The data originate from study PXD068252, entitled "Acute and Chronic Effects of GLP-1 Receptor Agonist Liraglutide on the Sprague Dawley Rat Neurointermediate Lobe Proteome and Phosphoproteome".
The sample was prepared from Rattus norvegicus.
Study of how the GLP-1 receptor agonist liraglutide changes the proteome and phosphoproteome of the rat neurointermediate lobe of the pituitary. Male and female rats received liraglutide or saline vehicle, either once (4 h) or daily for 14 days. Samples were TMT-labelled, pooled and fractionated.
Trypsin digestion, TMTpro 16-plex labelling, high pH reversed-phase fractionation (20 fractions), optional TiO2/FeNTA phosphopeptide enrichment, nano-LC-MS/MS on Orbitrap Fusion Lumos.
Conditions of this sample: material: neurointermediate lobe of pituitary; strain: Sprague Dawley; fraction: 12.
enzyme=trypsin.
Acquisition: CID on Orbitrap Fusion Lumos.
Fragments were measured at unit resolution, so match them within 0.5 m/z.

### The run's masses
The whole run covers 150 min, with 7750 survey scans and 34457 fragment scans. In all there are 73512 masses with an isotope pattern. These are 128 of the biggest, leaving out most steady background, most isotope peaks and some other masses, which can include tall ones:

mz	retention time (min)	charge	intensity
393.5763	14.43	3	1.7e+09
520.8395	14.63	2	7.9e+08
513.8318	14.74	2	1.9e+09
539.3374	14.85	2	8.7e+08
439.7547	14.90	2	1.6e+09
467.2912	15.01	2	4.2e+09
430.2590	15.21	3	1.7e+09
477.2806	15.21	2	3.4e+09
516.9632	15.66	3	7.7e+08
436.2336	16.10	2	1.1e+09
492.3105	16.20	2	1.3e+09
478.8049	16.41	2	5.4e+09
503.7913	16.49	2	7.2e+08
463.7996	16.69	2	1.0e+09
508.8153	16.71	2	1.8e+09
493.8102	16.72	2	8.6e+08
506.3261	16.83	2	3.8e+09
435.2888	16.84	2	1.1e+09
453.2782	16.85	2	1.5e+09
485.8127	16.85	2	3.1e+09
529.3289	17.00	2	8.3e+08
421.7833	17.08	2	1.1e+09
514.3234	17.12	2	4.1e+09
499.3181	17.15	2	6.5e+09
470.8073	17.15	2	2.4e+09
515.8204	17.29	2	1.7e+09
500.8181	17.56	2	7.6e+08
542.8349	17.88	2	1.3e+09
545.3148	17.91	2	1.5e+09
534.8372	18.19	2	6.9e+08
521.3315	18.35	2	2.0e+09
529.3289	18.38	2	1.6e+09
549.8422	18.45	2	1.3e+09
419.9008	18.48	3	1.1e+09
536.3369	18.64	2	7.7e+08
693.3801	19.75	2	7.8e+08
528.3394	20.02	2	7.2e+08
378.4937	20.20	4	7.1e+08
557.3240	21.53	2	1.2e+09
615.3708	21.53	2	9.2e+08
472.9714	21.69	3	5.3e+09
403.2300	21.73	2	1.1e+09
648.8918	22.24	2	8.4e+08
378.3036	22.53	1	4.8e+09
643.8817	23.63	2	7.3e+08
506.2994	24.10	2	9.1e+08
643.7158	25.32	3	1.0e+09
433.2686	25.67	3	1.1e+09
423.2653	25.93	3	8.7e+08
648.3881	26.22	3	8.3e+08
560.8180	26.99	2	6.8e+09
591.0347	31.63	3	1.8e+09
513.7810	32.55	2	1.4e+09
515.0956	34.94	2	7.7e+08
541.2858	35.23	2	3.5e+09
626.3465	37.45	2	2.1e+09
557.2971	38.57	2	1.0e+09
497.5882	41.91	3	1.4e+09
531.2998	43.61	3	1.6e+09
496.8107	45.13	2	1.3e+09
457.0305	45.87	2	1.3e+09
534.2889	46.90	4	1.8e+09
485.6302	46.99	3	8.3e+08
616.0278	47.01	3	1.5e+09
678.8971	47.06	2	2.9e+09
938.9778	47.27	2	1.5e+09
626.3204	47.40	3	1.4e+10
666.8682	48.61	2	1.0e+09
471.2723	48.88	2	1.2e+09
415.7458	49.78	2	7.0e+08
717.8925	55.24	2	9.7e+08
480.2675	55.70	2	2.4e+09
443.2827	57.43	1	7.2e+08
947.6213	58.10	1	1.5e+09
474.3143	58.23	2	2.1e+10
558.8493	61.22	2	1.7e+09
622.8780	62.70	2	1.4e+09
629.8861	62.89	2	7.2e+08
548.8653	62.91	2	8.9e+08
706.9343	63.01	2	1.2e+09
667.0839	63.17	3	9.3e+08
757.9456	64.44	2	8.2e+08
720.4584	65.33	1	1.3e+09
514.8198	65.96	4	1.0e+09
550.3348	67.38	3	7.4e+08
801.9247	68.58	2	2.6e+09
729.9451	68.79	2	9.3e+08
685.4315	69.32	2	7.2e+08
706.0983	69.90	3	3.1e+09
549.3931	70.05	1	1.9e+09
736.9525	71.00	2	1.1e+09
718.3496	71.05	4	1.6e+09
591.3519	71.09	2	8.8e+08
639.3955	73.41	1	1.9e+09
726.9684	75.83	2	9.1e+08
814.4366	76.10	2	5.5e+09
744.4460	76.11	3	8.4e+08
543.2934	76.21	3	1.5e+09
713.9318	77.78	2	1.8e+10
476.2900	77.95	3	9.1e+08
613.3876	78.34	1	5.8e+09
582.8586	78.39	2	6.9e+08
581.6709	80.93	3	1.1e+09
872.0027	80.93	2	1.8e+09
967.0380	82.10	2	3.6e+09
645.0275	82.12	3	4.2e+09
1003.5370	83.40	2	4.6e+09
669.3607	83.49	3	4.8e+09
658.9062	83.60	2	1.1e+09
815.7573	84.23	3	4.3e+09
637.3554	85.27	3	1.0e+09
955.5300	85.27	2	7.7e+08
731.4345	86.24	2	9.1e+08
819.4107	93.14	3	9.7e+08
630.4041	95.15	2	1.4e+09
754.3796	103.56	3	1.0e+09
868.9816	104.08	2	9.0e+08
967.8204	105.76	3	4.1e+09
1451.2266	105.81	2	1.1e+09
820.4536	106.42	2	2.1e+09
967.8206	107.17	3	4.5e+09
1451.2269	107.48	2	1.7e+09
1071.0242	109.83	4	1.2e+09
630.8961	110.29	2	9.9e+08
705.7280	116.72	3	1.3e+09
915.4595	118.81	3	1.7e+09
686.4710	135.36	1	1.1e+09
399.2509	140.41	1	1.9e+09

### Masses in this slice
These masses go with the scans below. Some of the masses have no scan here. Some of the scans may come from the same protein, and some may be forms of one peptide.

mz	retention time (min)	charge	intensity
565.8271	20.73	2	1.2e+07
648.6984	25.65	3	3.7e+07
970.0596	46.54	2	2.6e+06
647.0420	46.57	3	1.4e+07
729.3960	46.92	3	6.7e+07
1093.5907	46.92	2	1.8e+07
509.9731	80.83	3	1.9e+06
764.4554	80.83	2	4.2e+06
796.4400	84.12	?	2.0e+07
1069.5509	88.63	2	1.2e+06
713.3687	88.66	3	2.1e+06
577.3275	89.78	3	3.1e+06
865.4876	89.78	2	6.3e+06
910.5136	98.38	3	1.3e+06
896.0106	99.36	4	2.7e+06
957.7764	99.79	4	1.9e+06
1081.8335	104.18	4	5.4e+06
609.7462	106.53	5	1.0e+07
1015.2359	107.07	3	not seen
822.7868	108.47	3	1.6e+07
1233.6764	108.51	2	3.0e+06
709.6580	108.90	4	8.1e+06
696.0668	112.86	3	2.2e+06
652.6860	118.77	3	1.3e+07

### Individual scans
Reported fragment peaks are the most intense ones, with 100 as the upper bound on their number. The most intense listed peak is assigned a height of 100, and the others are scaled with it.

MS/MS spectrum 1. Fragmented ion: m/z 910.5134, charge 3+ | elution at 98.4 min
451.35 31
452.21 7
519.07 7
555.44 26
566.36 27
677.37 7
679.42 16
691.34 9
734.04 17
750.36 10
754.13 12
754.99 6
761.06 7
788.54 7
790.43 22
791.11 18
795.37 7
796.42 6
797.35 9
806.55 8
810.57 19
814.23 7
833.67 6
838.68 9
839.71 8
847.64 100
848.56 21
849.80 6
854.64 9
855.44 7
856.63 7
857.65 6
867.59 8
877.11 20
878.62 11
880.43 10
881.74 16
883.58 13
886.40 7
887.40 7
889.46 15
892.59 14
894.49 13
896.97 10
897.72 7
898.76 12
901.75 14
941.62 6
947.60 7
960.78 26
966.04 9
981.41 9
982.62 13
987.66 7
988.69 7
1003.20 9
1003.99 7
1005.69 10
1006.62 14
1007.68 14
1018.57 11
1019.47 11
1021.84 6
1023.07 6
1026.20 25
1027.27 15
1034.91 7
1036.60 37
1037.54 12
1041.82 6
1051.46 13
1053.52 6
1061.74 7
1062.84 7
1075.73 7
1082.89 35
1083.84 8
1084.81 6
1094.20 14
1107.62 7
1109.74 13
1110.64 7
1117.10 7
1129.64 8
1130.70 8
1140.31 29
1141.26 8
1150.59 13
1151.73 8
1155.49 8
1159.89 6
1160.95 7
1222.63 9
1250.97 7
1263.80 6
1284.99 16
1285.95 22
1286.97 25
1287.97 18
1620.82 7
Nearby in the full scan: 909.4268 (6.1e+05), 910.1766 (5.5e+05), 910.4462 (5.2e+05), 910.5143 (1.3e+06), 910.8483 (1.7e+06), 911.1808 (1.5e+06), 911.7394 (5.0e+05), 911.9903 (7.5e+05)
Top hit: [TMTpro]-MQLK[TMTpro]PMEINPEMLN[Deamidated]K[TMTpro], 99%
Assignments:
mz,ion
847.64,b9^2
1036.60,y6
1082.89,b13^2
451.35,y1
1140.31,b14^2
566.36,y2
960.78,b11^2
555.44,b4^2
1026.20,b12^2
790.43,b8^2
810.57,y4
734.04,b7^2
679.42,y3
1109.74,b4
1150.59,y7
1037.54,y6 13C
838.68,b9-18^2
1151.73,y7 13C
1620.82,y11
452.21,y1 13C
1110.64,b4 13C
677.37,b3
1263.80,y8

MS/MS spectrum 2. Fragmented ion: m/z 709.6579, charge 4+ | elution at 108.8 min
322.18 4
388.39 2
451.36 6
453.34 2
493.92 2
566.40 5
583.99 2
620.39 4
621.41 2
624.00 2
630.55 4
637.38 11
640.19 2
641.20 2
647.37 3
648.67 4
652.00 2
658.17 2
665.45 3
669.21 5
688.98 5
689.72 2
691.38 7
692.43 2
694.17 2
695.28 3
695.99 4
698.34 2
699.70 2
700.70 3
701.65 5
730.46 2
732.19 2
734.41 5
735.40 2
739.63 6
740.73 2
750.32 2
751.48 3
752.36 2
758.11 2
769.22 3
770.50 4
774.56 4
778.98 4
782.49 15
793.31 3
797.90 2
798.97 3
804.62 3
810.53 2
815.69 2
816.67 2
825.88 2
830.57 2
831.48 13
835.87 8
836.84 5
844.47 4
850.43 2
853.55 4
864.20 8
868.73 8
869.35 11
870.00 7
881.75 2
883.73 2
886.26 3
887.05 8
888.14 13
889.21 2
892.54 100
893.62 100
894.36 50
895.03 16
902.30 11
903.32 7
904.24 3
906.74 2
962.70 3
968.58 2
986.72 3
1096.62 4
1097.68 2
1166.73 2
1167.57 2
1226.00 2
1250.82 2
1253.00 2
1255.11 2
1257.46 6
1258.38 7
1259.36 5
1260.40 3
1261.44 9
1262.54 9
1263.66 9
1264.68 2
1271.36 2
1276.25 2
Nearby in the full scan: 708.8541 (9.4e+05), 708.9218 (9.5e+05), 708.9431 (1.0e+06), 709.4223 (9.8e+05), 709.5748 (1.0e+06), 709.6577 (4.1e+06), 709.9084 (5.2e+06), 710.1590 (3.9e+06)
Top hit: [TMTpro]-SVEMLK[TMTpro]EMIK[TMTpro]SGMNVAR, 99%
Assignments:
mz,ion
782.49,y15^3
888.14,b16^3
831.48,b14^3
734.41,y7
778.98,b8^2
620.39,b3
986.72,y12^2
647.37,y6
751.48,b4
583.99,y8^2
1166.73,y8
735.40,y7 13C
1167.57,y8 13C

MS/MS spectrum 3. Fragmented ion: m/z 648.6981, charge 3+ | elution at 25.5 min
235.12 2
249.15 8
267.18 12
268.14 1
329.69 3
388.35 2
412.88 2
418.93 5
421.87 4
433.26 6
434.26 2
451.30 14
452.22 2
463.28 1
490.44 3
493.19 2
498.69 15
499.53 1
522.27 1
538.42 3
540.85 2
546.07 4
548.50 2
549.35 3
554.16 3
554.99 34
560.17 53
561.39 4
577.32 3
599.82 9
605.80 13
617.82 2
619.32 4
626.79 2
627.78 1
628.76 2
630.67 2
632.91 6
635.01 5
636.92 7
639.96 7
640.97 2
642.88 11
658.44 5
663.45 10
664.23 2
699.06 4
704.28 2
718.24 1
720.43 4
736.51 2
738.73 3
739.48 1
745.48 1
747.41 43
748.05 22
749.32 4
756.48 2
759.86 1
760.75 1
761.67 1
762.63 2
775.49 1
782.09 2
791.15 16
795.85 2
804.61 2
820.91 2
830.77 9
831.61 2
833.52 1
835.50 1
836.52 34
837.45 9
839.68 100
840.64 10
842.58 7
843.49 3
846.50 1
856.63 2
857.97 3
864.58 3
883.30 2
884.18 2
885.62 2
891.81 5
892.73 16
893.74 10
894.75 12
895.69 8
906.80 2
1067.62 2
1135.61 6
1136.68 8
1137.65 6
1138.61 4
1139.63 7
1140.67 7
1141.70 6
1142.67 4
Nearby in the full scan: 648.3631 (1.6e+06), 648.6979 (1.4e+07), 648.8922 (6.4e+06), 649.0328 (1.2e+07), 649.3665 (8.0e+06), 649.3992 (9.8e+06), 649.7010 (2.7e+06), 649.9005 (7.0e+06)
Top hit: [Acetyl]-SHPSPAGK[TMTpro]PSNSK[TMTpro], 99%
Assignments:
mz,ion
839.68,y11^2
560.17,y11^3
747.41,b12^2 or y9^2
554.99,b8^2
836.52,y5
791.15,y10^2
498.69,b12^3 or y9^3
451.30,y1 or b4
605.80,y12^3
267.18,b2
642.88,precursor-18^3
663.45,y7^2
837.45,y5 13C
830.77,y11-18^2
249.15,b2-18
635.01,y6^2
619.32,b6
699.06,y8^2
538.42,y2

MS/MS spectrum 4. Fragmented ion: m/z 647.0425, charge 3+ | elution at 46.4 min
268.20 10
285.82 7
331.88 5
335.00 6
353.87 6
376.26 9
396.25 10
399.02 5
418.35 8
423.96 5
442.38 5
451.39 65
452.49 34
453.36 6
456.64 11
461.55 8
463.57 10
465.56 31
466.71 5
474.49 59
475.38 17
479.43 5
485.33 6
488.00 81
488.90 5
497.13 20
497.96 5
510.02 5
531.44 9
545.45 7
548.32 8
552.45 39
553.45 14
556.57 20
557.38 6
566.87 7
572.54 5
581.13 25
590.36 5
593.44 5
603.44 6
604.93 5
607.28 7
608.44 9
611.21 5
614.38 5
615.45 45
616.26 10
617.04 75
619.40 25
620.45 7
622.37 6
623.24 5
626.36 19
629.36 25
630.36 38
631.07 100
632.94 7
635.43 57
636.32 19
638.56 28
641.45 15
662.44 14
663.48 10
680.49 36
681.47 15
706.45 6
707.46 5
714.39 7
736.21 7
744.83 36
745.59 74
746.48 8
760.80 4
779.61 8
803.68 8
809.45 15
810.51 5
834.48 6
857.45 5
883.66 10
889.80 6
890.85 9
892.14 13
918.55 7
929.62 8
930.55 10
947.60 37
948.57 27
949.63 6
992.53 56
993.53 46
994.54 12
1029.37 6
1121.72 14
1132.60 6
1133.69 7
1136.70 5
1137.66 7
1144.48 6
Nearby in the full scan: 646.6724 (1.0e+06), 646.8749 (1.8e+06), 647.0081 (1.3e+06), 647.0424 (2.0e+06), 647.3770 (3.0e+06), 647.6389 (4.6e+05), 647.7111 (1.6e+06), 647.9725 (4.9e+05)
Top hit: [TMTpro]-SSQVQSAPAVQTK[TMTpro], 99%
Assignments:
mz,ion
488.00,b7-18^2
451.39,y1
474.49,y6^2
992.53,b7
552.45,y2
630.36,b10^2
947.60,y6
744.83,b12^2
680.49,y3
948.57,y6 13C
581.13,b9^2
497.13,b7^2
641.45,precursor-18^3
681.47,y3 13C
662.44,y3-18
608.44,y9-18^2
929.62,y6-18
779.61,y4
834.48,b5
706.45,b4
510.02,y7^2
479.43,b2
590.36,b3-17

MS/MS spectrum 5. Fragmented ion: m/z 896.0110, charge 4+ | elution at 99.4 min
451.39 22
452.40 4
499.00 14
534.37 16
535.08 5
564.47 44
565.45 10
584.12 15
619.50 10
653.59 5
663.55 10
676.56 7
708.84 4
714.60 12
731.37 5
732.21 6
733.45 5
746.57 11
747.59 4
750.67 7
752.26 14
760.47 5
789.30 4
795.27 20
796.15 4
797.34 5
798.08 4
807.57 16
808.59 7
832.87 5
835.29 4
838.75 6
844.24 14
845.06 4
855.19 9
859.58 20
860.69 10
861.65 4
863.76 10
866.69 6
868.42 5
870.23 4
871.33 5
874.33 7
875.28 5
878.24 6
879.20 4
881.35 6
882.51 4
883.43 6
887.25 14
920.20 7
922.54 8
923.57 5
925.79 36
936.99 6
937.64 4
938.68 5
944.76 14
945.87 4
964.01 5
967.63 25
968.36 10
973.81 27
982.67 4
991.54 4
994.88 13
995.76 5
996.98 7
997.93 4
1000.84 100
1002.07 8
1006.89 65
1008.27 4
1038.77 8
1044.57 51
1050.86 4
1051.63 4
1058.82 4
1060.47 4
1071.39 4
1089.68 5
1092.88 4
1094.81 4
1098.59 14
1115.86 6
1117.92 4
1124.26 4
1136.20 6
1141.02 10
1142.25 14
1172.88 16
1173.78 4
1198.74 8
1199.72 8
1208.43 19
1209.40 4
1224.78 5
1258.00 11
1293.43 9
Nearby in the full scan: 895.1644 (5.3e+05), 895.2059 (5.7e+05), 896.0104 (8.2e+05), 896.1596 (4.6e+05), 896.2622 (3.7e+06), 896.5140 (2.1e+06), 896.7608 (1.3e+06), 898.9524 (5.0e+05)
Top hit: [TMTpro]-GTIGLIHAVANNQDK[TMTpro]LEFEDGSVLK[TMTpro], 99%
Assignments:
mz,ion
1006.89,b23^3
1044.57,b24^3
564.47,y2
925.79,b20^3
973.81,b22^3
451.39,y1
859.58,b6
795.27,b17^3
1208.43,y16^2
1172.88,y15^2
807.57,y5
534.37,b8^2
584.12,b9^2
887.25,b19^3
844.24,b18^3
499.00,b7^2
752.26,b16^3
944.76,b21^3
994.88,y12^2
714.60,b15^3
746.57,b5
1258.00,y17^2
619.50,b10^2
565.45,y2 13C
663.55,y3
860.69,b6 13C
1293.43,y18^2
855.19,b14^2
1198.74,y8
922.54,y6
808.59,y5 13C
923.57,y6 13C
1051.63,y7
747.59,b5 13C
452.40,y1 13C

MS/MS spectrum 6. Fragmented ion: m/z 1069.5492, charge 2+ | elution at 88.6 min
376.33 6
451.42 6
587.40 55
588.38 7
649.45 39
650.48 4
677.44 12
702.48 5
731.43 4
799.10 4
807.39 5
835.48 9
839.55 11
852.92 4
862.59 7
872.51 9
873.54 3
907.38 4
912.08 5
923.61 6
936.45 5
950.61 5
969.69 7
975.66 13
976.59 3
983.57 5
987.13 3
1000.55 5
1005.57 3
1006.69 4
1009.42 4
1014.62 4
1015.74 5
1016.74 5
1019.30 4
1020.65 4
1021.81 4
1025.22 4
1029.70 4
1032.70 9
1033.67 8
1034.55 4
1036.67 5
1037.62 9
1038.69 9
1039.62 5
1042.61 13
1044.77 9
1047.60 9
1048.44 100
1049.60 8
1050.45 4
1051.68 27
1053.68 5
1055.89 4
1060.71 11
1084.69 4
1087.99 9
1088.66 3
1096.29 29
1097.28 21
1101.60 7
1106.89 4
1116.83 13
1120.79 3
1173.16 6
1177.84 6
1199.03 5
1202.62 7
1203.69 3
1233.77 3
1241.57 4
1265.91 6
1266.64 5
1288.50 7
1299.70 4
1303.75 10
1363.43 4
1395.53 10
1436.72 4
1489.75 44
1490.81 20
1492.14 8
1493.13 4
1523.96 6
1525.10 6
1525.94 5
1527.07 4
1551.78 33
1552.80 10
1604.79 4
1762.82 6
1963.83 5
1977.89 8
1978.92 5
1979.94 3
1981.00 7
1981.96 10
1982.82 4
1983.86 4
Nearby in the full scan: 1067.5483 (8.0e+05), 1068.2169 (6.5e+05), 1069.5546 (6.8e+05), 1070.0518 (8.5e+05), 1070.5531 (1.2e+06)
Top hit: [TMTpro]-AGTDGETTTQGLDGLLER, 99%
Assignments:
mz,ion
587.40,y5
1489.75,y14
649.45,b4
1551.78,b13
1490.81,y14 13C
1060.71,precursor-18^2
1303.75,y12
1552.80,b13 13C
835.48,b6
1037.62,b8
872.51,y8
588.38,y5 13C
1101.60,y10
1202.62,y11
376.33,b1
1762.82,y17
936.45,b7
702.48,y6
983.57,y9-17
807.39,a6
1000.55,y9
1266.64,b10
1436.72,b12
1604.79,y15
1084.69,y10-17
650.48,b4 13C
873.54,y8 13C
1203.69,y11 13C

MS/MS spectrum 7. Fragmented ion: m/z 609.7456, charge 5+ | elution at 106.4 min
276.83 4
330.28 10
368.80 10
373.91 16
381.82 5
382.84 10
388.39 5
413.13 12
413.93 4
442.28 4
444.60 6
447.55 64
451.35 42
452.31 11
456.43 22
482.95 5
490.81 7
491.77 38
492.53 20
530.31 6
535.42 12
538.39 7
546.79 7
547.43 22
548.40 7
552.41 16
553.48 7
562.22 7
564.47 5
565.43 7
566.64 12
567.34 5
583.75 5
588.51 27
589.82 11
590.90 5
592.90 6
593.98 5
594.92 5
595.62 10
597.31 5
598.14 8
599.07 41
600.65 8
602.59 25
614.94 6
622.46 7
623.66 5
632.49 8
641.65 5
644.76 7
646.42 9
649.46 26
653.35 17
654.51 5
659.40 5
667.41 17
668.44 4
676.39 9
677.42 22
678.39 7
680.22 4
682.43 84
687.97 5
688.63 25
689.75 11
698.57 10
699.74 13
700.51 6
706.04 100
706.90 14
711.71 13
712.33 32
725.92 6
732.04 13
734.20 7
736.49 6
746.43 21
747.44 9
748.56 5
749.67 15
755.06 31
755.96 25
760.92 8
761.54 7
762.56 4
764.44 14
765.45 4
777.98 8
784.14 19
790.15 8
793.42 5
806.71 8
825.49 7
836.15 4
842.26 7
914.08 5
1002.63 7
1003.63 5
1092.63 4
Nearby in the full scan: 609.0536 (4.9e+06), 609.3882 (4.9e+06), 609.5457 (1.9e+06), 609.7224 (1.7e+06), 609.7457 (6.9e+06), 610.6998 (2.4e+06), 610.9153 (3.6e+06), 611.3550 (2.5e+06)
Top hit: [TMTpro]-AATESFASDPILYRPVAVALDTK[TMTpro] with an M+1 precursor, 99%
Assignments:
mz,ion
451.35,y1
491.77,b7^2
649.46,y3-18 or a4
677.42,b4
746.43,b5-18
667.41,y3
552.41,y2
764.44,b5
535.42,y2-17 or b8^2
452.31,y1 13C
747.44,b5-18 13C
678.39,b4 13C
825.49,y12^2
553.48,y2 13C
530.31,b3-18
914.08,b14^2
668.44,y3 13C
765.45,b5 13C

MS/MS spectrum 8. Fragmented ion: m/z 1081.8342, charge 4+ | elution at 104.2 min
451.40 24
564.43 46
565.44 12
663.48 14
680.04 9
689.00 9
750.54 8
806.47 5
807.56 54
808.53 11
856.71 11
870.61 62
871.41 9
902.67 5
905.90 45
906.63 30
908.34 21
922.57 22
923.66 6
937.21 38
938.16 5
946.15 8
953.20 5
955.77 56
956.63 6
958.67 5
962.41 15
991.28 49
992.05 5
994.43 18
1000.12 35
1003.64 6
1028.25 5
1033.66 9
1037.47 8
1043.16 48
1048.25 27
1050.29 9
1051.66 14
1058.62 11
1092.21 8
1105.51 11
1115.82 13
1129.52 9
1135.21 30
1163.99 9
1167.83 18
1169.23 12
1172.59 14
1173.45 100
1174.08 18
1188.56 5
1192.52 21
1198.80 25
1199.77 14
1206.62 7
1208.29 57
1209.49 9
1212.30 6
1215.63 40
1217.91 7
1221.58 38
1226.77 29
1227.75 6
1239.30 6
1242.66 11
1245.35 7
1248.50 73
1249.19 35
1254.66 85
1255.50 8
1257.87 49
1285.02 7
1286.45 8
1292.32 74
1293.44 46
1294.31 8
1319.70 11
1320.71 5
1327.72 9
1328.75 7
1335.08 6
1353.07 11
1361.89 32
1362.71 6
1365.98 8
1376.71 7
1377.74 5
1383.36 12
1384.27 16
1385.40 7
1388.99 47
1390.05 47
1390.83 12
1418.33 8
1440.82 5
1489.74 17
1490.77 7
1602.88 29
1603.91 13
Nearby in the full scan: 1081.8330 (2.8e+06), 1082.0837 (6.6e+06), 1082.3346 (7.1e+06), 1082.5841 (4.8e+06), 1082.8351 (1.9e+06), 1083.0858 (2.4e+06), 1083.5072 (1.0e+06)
Compared with scan 5, this peptide measures about 743.29 Da heavier. The peaks in common include that scan's y3, y5, y6, y7, y8, y15^2, y16^2 and y17^2. Shifted by that mass, divided by the ion's charge: scan 5's b5 to 1489.74 (b12 here), b6 to 1602.88 (b13 here), b7^2 to 870.61 (b14^2 here), b8^2 to 905.90 (b15^2 here), b9^2 to 955.77 (b16^2 here).
Top hit: [TMTpro]-Q[Ammonia-loss]TIGNSC[Carbamidomethyl]GTIGLIHAVANNQDK[TMTpro]LEFEDGSVLK[TMTpro], 50%; or [TMTpro]-QTIGN[Ammonia-loss]SC[Carbamidomethyl]GTIGLIHAVANNQDK[TMTpro]LEFEDGSVLK[TMTpro], 20%
Assignments under the best match:
mz,ion
1173.45,b27^3
1254.66,b30^3
1292.32,b31^3
870.61,b14^2
1208.29,y16^2
955.77,b16^2
807.56,y5
1257.87,y17^2
991.28,b17^2
1043.16,b24^3
564.43,y2
905.90,b15^2
937.21,y11^2
1221.58,b29^3
1000.12,b23^3
1361.89,y19^2
1135.21,b26^3
1226.77,b21^2
1602.88,b13
1048.25,b18^2
1198.80,y8
451.40,y1
922.57,y6
1192.52,b28^3
908.34,y19^3
1489.74,b12
962.41,b22^3
1199.77,y8 13C
1172.59,y15^2
1051.66,y7
663.48,y3
1115.82,y14^2
1603.91,b13 13C
1169.23,b20^2
565.44,y2 13C
1105.51,b8
1058.62,y13^2
1319.70,b10
808.53,y5 13C
1327.72,y9
689.00,b11^2
1033.66,y7-18
946.15,y20^3
750.54,y4
1418.33,y20^2
1328.75,y9 13C
1376.71,b11
1206.62,b9
1490.77,b12 13C
923.66,y6 13C
1377.74,b11 13C
1440.82,y10
1320.71,b10 13C
1188.56,b9-18

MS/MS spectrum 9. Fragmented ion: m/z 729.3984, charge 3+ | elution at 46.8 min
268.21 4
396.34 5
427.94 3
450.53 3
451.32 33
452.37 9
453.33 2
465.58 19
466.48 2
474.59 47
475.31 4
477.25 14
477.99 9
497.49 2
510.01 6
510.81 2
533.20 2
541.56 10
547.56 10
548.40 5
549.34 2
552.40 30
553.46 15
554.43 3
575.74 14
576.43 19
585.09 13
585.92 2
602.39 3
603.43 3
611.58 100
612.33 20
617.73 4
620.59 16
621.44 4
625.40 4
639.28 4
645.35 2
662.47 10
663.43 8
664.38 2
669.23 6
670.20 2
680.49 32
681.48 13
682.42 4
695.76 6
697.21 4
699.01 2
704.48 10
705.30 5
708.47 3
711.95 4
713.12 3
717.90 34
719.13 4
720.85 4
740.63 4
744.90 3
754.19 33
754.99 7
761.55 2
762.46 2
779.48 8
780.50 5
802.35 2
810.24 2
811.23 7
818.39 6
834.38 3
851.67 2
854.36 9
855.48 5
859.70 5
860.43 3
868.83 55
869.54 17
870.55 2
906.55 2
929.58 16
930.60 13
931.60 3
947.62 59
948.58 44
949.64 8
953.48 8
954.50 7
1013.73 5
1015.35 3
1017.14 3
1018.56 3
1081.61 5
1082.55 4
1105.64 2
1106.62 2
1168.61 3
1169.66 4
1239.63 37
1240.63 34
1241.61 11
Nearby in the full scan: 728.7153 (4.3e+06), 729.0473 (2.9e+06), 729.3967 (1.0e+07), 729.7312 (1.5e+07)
Relative to scan 4, the neutral mass is about 247.07 Da heavier. The peaks in common include that scan's y1, y2, y3, y4, y6, y6^2 and y7^2. Shifted by that mass, divided by the ion's charge: scan 4's b4 to 953.48 (b6 here), b5 to 1081.61 (b7 here), b7 to 1239.63 (b9 here), b7^2 to 620.59 (b9^2 here), b9^2 to 704.48 (b11^2 here).
Top hit: [TMTpro]-SC[Carbamidomethyl]SSQVQSAPAVQTK[TMTpro], 99%
Assignments:
mz,ion
611.58,b9-18^2
947.62,y6
868.83,b14^2
474.59,y6^2
948.58,y6 13C
1239.63,b9
1240.63,b9 13C
451.32,y1
754.19,b12^2
680.49,y3
552.40,y2
620.59,b9^2
929.58,y6-18
575.74,b8-18^2
477.25,b6^2
585.09,b8^2
681.48,y3 13C
541.56,b7^2
704.48,b11^2
662.47,y3-18
854.36,b5
452.37,y1 13C
953.48,b6
779.48,y4
510.01,y7^2
1081.61,b7
855.48,b5 13C
780.50,y4 13C
639.28,b3
1082.55,b7 13C
1168.61,b8
1018.56,y7
762.46,y4-17
761.55,y4-18
1105.64,y8

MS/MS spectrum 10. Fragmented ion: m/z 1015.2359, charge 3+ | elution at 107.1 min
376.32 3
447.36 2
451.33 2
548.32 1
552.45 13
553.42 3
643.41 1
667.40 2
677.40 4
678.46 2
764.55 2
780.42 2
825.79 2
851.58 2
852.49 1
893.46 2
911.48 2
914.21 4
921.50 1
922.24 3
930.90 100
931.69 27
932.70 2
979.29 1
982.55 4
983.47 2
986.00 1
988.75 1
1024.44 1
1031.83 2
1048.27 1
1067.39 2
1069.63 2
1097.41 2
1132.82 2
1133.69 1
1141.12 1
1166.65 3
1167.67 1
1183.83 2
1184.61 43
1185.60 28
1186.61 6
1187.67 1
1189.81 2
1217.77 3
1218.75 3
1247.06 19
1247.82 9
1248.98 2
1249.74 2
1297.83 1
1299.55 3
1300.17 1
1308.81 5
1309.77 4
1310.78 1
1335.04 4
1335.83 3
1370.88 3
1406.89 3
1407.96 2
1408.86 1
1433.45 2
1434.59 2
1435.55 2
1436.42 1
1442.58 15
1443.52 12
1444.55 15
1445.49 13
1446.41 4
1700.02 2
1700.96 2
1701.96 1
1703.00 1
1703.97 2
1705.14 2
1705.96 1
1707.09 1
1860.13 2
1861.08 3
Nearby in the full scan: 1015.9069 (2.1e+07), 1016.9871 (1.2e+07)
Top hit: [TMTpro]-AATESFASDPILYRPVAVALDTK[TMTpro], 99%
Assignments:
mz,ion
930.90,y14^2
1184.61,b9
1185.60,b9 13C
1247.06,b21^2
552.45,y2
1335.04,y22^2
982.55,b7
914.21,b14^2
677.40,b4
1166.65,b9-18
1861.08,y14 13C
1299.55,y21^2
1217.77,y9
1218.75,y9 13C
553.42,y2 13C
376.32,b1
1132.82,b19^2
764.55,b5
1860.13,y14
1097.41,b18^2
911.48,b6
983.47,b7 13C
678.46,b4 13C
1167.67,b9-18 13C

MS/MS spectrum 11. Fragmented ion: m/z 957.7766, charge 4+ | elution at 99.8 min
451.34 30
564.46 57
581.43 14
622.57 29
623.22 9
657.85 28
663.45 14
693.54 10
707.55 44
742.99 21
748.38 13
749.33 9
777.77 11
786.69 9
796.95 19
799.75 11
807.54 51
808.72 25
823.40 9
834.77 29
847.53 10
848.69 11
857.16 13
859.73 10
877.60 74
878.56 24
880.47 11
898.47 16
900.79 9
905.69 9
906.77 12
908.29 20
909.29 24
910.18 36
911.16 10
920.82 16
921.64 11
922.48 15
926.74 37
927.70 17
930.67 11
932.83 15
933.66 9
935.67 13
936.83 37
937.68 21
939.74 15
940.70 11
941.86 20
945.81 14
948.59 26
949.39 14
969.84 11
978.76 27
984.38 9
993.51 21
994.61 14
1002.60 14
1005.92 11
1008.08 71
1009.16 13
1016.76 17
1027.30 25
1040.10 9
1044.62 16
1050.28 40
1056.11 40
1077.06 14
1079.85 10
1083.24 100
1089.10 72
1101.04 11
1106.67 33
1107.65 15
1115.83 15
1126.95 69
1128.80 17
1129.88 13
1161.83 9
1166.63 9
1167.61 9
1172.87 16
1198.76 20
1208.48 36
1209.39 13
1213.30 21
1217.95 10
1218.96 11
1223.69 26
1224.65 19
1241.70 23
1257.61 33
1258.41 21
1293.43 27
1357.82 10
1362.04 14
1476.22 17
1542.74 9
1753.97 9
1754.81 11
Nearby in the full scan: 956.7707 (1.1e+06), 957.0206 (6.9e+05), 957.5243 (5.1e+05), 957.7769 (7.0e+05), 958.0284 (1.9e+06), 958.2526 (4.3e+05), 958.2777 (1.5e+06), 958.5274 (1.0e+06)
Compared with scan 5, the neutral mass is about 247.06 Da heavier. Shared peaks include scan 5's y3, y5, y6, y8, y15^2, y16^2, y17^2 and y18^2. Moved by the same mass, divided by the ion's charge: that scan's b5 to 993.51 (b7 here), b6 to 1106.67 (b8 here), b7^2 to 622.57 (b9^2 here), b8^2 to 657.85 (b10^2 here), b9^2 to 707.55 (b11^2 here).
Top hit: [TMTpro]-SC[Carbamidomethyl]GTIGLIHAVANNQDK[TMTpro]LEFEDGSVLK[TMTpro], 99%
Assignments:
mz,ion
877.60,b19^3
1089.10,b25^3
1008.08,b22^3
1126.95,b26^3
564.46,y2
807.54,y5
707.55,b11^2
1056.11,b24^3
926.74,b20^3
1208.48,y16^2
1257.61,y17^2
1106.67,b8
451.34,y1
622.57,b9^2
657.85,b10^2
1293.43,y18^2
978.76,b16^2
808.72,y5 13C
742.99,b12^2
993.51,b7
1198.76,y8
1172.87,y15^2
1107.65,b8 13C
1115.83,y14^2
922.48,y6
663.45,y3
994.61,b7 13C
1362.04,y19^2
857.16,b14^2
880.47,b6
823.40,b5

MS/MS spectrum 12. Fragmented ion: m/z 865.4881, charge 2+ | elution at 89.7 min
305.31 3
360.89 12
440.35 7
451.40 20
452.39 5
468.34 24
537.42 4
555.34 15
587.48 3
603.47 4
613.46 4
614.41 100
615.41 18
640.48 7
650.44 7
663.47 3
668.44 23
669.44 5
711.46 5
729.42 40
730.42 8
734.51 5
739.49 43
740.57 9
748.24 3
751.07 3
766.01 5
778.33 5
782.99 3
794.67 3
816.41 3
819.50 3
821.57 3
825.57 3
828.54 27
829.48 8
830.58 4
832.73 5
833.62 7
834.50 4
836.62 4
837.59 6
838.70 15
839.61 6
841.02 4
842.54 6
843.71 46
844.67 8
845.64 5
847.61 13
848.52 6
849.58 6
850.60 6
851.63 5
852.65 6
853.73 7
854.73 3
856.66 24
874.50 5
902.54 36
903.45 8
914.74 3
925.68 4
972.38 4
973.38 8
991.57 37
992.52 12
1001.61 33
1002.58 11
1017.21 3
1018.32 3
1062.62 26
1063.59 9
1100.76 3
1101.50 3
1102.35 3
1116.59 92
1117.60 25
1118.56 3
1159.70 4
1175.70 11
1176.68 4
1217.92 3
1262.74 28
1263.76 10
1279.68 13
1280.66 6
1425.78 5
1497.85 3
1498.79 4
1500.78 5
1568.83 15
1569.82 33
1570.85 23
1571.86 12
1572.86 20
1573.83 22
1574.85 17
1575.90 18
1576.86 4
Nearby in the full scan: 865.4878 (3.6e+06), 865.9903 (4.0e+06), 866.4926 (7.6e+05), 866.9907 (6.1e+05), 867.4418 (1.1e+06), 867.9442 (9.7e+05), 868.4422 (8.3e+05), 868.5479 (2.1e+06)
Top hit: [TMTpro]-YSLAYVDYK[TMTpro], 99%
Assignments:
mz,ion
614.41,y2
1116.59,b7
739.49,b4
729.42,y3
991.57,y5
902.54,b5
1001.61,b6
1262.74,y8
828.54,y4
1062.62,y6
1117.60,b7 13C
856.66,precursor-18^2
468.34,b1
668.44,b3
451.40,y1
615.41,y2 13C
555.34,b2
1279.68,b8
992.52,y5 13C
1002.58,b6 13C
1175.70,y7
1263.76,y8 13C
740.57,b4 13C
1063.59,y6 13C
903.45,b5 13C
829.48,y4 13C
730.42,y3 13C
650.44,b3-18
440.35,a1
640.48,a3
1280.66,b8 13C
452.39,y1 13C
669.44,b3 13C
874.50,a5
537.42,b2-18
1176.68,y7 13C

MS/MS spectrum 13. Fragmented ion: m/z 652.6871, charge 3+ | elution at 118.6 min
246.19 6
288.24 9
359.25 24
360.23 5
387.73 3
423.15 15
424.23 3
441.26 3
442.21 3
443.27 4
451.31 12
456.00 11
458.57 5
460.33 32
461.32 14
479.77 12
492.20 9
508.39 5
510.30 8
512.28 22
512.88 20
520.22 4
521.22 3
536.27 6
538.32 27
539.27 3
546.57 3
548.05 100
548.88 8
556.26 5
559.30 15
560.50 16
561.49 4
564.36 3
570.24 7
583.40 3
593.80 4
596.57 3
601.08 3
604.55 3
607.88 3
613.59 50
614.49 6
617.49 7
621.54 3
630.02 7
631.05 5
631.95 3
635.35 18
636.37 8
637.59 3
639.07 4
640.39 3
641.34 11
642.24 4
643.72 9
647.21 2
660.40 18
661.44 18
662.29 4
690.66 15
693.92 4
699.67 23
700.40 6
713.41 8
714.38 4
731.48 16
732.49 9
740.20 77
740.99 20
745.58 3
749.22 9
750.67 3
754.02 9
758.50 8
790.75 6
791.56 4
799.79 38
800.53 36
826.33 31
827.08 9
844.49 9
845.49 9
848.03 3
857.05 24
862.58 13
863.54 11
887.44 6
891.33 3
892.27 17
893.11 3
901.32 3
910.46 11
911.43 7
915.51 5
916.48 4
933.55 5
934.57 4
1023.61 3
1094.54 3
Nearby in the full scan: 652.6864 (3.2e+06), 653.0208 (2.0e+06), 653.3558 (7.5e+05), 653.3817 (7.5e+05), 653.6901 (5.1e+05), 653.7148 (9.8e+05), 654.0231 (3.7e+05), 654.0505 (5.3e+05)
Top hit: [TMTpro]-YSPEEIAMATVTALR, 99%
Assignments:
mz,ion
548.05,b7^2
740.20,b11-18^2
613.59,b8^2
799.79,b12^2
460.33,y4
359.25,y3
699.67,b10^2
660.40,y6
731.48,y7
559.30,y5
862.58,y8
910.46,b5
844.49,y8-18
732.49,y7 13C
288.24,y2
749.22,b11^2
911.43,b5 13C
933.55,y9
360.23,y3 13C
443.27,y4-17
934.57,y9 13C
1094.54,b7
1023.61,b6

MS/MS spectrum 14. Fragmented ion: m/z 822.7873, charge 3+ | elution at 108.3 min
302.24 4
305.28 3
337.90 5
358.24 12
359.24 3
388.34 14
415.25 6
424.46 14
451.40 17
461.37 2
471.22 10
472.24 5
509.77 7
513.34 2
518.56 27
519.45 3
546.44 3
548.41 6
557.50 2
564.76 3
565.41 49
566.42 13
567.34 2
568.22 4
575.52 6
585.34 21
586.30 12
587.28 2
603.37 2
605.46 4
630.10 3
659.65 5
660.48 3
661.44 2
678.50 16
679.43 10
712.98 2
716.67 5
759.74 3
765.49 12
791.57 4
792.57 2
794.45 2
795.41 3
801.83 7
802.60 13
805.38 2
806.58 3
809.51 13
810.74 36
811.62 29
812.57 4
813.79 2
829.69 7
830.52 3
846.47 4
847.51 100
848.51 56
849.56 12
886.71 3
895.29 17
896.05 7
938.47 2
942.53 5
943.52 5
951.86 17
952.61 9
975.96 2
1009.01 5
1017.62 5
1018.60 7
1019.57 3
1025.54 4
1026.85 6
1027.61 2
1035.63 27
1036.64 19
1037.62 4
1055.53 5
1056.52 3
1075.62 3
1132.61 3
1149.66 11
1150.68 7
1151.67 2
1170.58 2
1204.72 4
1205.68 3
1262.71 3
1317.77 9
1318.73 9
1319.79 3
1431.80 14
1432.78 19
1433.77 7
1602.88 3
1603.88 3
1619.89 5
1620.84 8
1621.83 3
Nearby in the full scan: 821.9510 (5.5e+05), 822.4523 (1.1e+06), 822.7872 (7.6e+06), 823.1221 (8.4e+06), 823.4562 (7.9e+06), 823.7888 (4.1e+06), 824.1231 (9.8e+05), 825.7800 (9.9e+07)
Top hit: [Acetyl]-MQLK[TMTpro]PMEINPEMLNK[TMTpro], 99%
Assignments:
mz,ion
847.51,b4
848.51,b4 13C
565.41,y2
810.74,y11^2
518.56,y6^2
1035.63,y6
1036.64,y6 13C
895.29,b12^2
951.86,b13^2
451.40,y1
678.50,y3
1431.80,b9
424.46,b4^2
566.42,y2 13C
809.51,y4
1149.66,y7
1317.77,b8
1150.68,y7 13C
575.52,y7^2
548.41,y2-17
415.25,b3
1619.89,y11
302.24,b2
1204.72,b7
1205.68,b7 13C
1602.88,y11-17
1262.71,y8
1603.88,y11-17 13C
1075.62,b6
938.47,y5

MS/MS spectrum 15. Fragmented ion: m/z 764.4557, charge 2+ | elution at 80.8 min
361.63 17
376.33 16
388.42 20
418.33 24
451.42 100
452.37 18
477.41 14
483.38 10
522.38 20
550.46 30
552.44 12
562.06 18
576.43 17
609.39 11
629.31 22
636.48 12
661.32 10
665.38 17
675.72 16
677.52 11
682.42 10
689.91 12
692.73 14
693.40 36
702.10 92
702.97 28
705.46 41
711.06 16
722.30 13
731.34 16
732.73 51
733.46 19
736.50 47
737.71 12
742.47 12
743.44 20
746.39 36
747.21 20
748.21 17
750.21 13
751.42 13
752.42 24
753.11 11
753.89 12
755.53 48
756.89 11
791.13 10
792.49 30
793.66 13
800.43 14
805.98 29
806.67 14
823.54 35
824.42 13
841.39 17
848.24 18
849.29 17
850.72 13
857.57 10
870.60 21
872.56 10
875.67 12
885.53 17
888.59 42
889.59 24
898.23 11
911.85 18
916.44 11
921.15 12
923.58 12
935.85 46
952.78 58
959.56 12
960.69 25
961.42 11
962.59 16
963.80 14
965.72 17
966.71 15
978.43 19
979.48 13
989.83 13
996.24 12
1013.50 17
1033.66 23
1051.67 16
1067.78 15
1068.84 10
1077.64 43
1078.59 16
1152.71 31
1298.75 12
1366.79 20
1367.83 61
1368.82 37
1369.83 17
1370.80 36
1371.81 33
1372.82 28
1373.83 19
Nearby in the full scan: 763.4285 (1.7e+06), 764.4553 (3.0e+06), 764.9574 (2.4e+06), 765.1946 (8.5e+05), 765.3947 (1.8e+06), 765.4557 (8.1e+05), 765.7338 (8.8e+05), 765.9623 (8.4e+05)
Top hit: [TMTpro]-ATVESWVK[TMTpro], 99%
Assignments:
mz,ion
451.42,y1
952.78,y5
755.53,precursor-18^2
736.50,y3
1077.64,b7
705.46,b4
823.54,y4
1152.71,y7
550.46,y2
792.49,b5
1033.66,y6-18
452.37,y1 13C
576.43,b3
1051.67,y6
376.33,b1
1078.59,b7 13C
477.41,b2
824.42,y4 13C
793.66,b5 13C

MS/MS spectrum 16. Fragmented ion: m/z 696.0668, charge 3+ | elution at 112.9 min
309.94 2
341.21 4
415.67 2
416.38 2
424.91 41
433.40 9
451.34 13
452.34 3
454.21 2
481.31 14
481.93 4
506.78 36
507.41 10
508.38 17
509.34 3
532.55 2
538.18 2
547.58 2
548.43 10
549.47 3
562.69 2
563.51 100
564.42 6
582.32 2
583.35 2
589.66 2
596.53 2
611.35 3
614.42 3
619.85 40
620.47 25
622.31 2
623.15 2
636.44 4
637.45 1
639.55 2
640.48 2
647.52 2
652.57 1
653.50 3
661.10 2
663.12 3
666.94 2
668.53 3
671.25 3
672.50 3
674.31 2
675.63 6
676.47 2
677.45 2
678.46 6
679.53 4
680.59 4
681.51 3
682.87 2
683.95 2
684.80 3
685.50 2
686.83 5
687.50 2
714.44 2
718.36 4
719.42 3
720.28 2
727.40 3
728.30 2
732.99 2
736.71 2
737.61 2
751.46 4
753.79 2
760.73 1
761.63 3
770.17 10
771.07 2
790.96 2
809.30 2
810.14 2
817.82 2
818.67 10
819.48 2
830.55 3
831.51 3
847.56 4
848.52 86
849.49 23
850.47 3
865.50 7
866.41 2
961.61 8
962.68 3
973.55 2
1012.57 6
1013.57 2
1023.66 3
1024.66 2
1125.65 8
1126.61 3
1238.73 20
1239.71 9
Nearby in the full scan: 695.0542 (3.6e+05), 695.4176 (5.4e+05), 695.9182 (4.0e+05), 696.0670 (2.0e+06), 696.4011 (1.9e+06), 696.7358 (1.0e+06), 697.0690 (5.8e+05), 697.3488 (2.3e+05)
Top hit: [TMTpro]-GDAVAFFILPDQGK[TMTpro], 99%
Assignments:
mz,ion
563.51,b8^2
848.52,y5
424.91,y5^2
619.85,b9^2
506.78,b7^2
849.49,y5 13C
1238.73,b9
508.38,y2
481.31,y6^2
451.34,y1
818.67,b13^2
770.17,y11^2
548.43,b3
433.40,y1-18 or b6^2
1239.71,b9 13C
961.61,y6
1125.65,b8
865.50,b6
1012.57,b7
718.36,b5
636.44,y3
751.46,y4
1126.61,b8 13C
549.47,b3 13C
962.68,y6 13C
452.34,y1 13C
509.34,y2 13C
866.41,b6 13C
647.52,b4
1013.57,b7 13C
637.45,y3 13C

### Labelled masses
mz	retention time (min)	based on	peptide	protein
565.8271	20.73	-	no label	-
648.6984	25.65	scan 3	[Acetyl]-SHPSPAGK[TMTpro]PSNSK[TMTpro]	Ppid
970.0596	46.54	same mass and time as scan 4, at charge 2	[TMTpro]-SSQVQSAPAVQTK[TMTpro]	Hadhb
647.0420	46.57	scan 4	[TMTpro]-SSQVQSAPAVQTK[TMTpro]	Hadhb
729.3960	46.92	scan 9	[TMTpro]-SC[Carbamidomethyl]SSQVQSAPAVQTK[TMTpro]	Hadhb
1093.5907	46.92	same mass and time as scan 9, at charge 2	[TMTpro]-SC[Carbamidomethyl]SSQVQSAPAVQTK[TMTpro]	Hadhb
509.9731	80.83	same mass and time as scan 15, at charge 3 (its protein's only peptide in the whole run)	[TMTpro]-ATVESWVK[TMTpro]	Lpin2 (rests on one peptide)
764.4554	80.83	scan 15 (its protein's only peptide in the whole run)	[TMTpro]-ATVESWVK[TMTpro]	Lpin2 (rests on one peptide)
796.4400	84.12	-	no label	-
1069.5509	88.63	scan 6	[TMTpro]-AGTDGETTTQGLDGLLER	Aldoc
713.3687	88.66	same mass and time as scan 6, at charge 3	[TMTpro]-AGTDGETTTQGLDGLLER	Aldoc
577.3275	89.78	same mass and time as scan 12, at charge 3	[TMTpro]-YSLAYVDYK[TMTpro]	Tomm34
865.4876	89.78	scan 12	[TMTpro]-YSLAYVDYK[TMTpro]	Tomm34
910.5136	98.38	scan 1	[TMTpro]-MQLK[TMTpro]PMEINPEMLN[Deamidated]K[TMTpro]	Uchl1
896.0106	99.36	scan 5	[TMTpro]-GTIGLIHAVANNQDK[TMTpro]LEFEDGSVLK[TMTpro]	Uchl1
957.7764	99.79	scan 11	[TMTpro]-SC[Carbamidomethyl]GTIGLIHAVANNQDK[TMTpro]LEFEDGSVLK[TMTpro]	Uchl1
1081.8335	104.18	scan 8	[TMTpro]-Q[Ammonia-loss]TIGNSC[Carbamidomethyl]GTIGLIHAVANNQDK[TMTpro]LEFEDGSVLK[TMTpro] (uncertain)	Uchl1, if the peptide is right
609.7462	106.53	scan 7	[TMTpro]-AATESFASDPILYRPVAVALDTK[TMTpro] with an M+1 precursor	Pkm
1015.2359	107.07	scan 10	[TMTpro]-AATESFASDPILYRPVAVALDTK[TMTpro]	Pkm
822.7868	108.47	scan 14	[Acetyl]-MQLK[TMTpro]PMEINPEMLNK[TMTpro]	Uchl1
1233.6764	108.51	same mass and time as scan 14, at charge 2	[Acetyl]-MQLK[TMTpro]PMEINPEMLNK[TMTpro]	Uchl1
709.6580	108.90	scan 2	[TMTpro]-SVEMLK[TMTpro]EMIK[TMTpro]SGMNVAR	Pkm
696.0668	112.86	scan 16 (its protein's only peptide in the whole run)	[TMTpro]-GDAVAFFILPDQGK[TMTpro]	Serpina4 (rests on one peptide)
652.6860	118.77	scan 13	[TMTpro]-YSPEEIAMATVTALR	Aldoc

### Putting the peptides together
- Scans 1, 5, 11 and 14: 3 peptides of Ubiquitin carboxyl-terminal hydrolase isozyme L1 (Uchl1, Q00981). These scans cover residues 1-15 and 89-115 of its 223 residues. Scan 8 may belong here too.
- Scans 2, 7 and 10: 2 peptides of Pyruvate kinase PKM (Pkm, P11980). These scans cover residues 57-73 and 93-115 of its 531 residues.
- Scans 4 and 9: 2 peptides of Trifunctional enzyme subunit beta, mitochondrial (Hadhb, Q60587). These scans cover residues 28-42 of its 475 residues.
- Scans 6 and 13: 2 peptides of Fructose-bisphosphate aldolase C (Aldoc, P09117). These scans cover residues 117-134 and 244-258 of its 363 residues.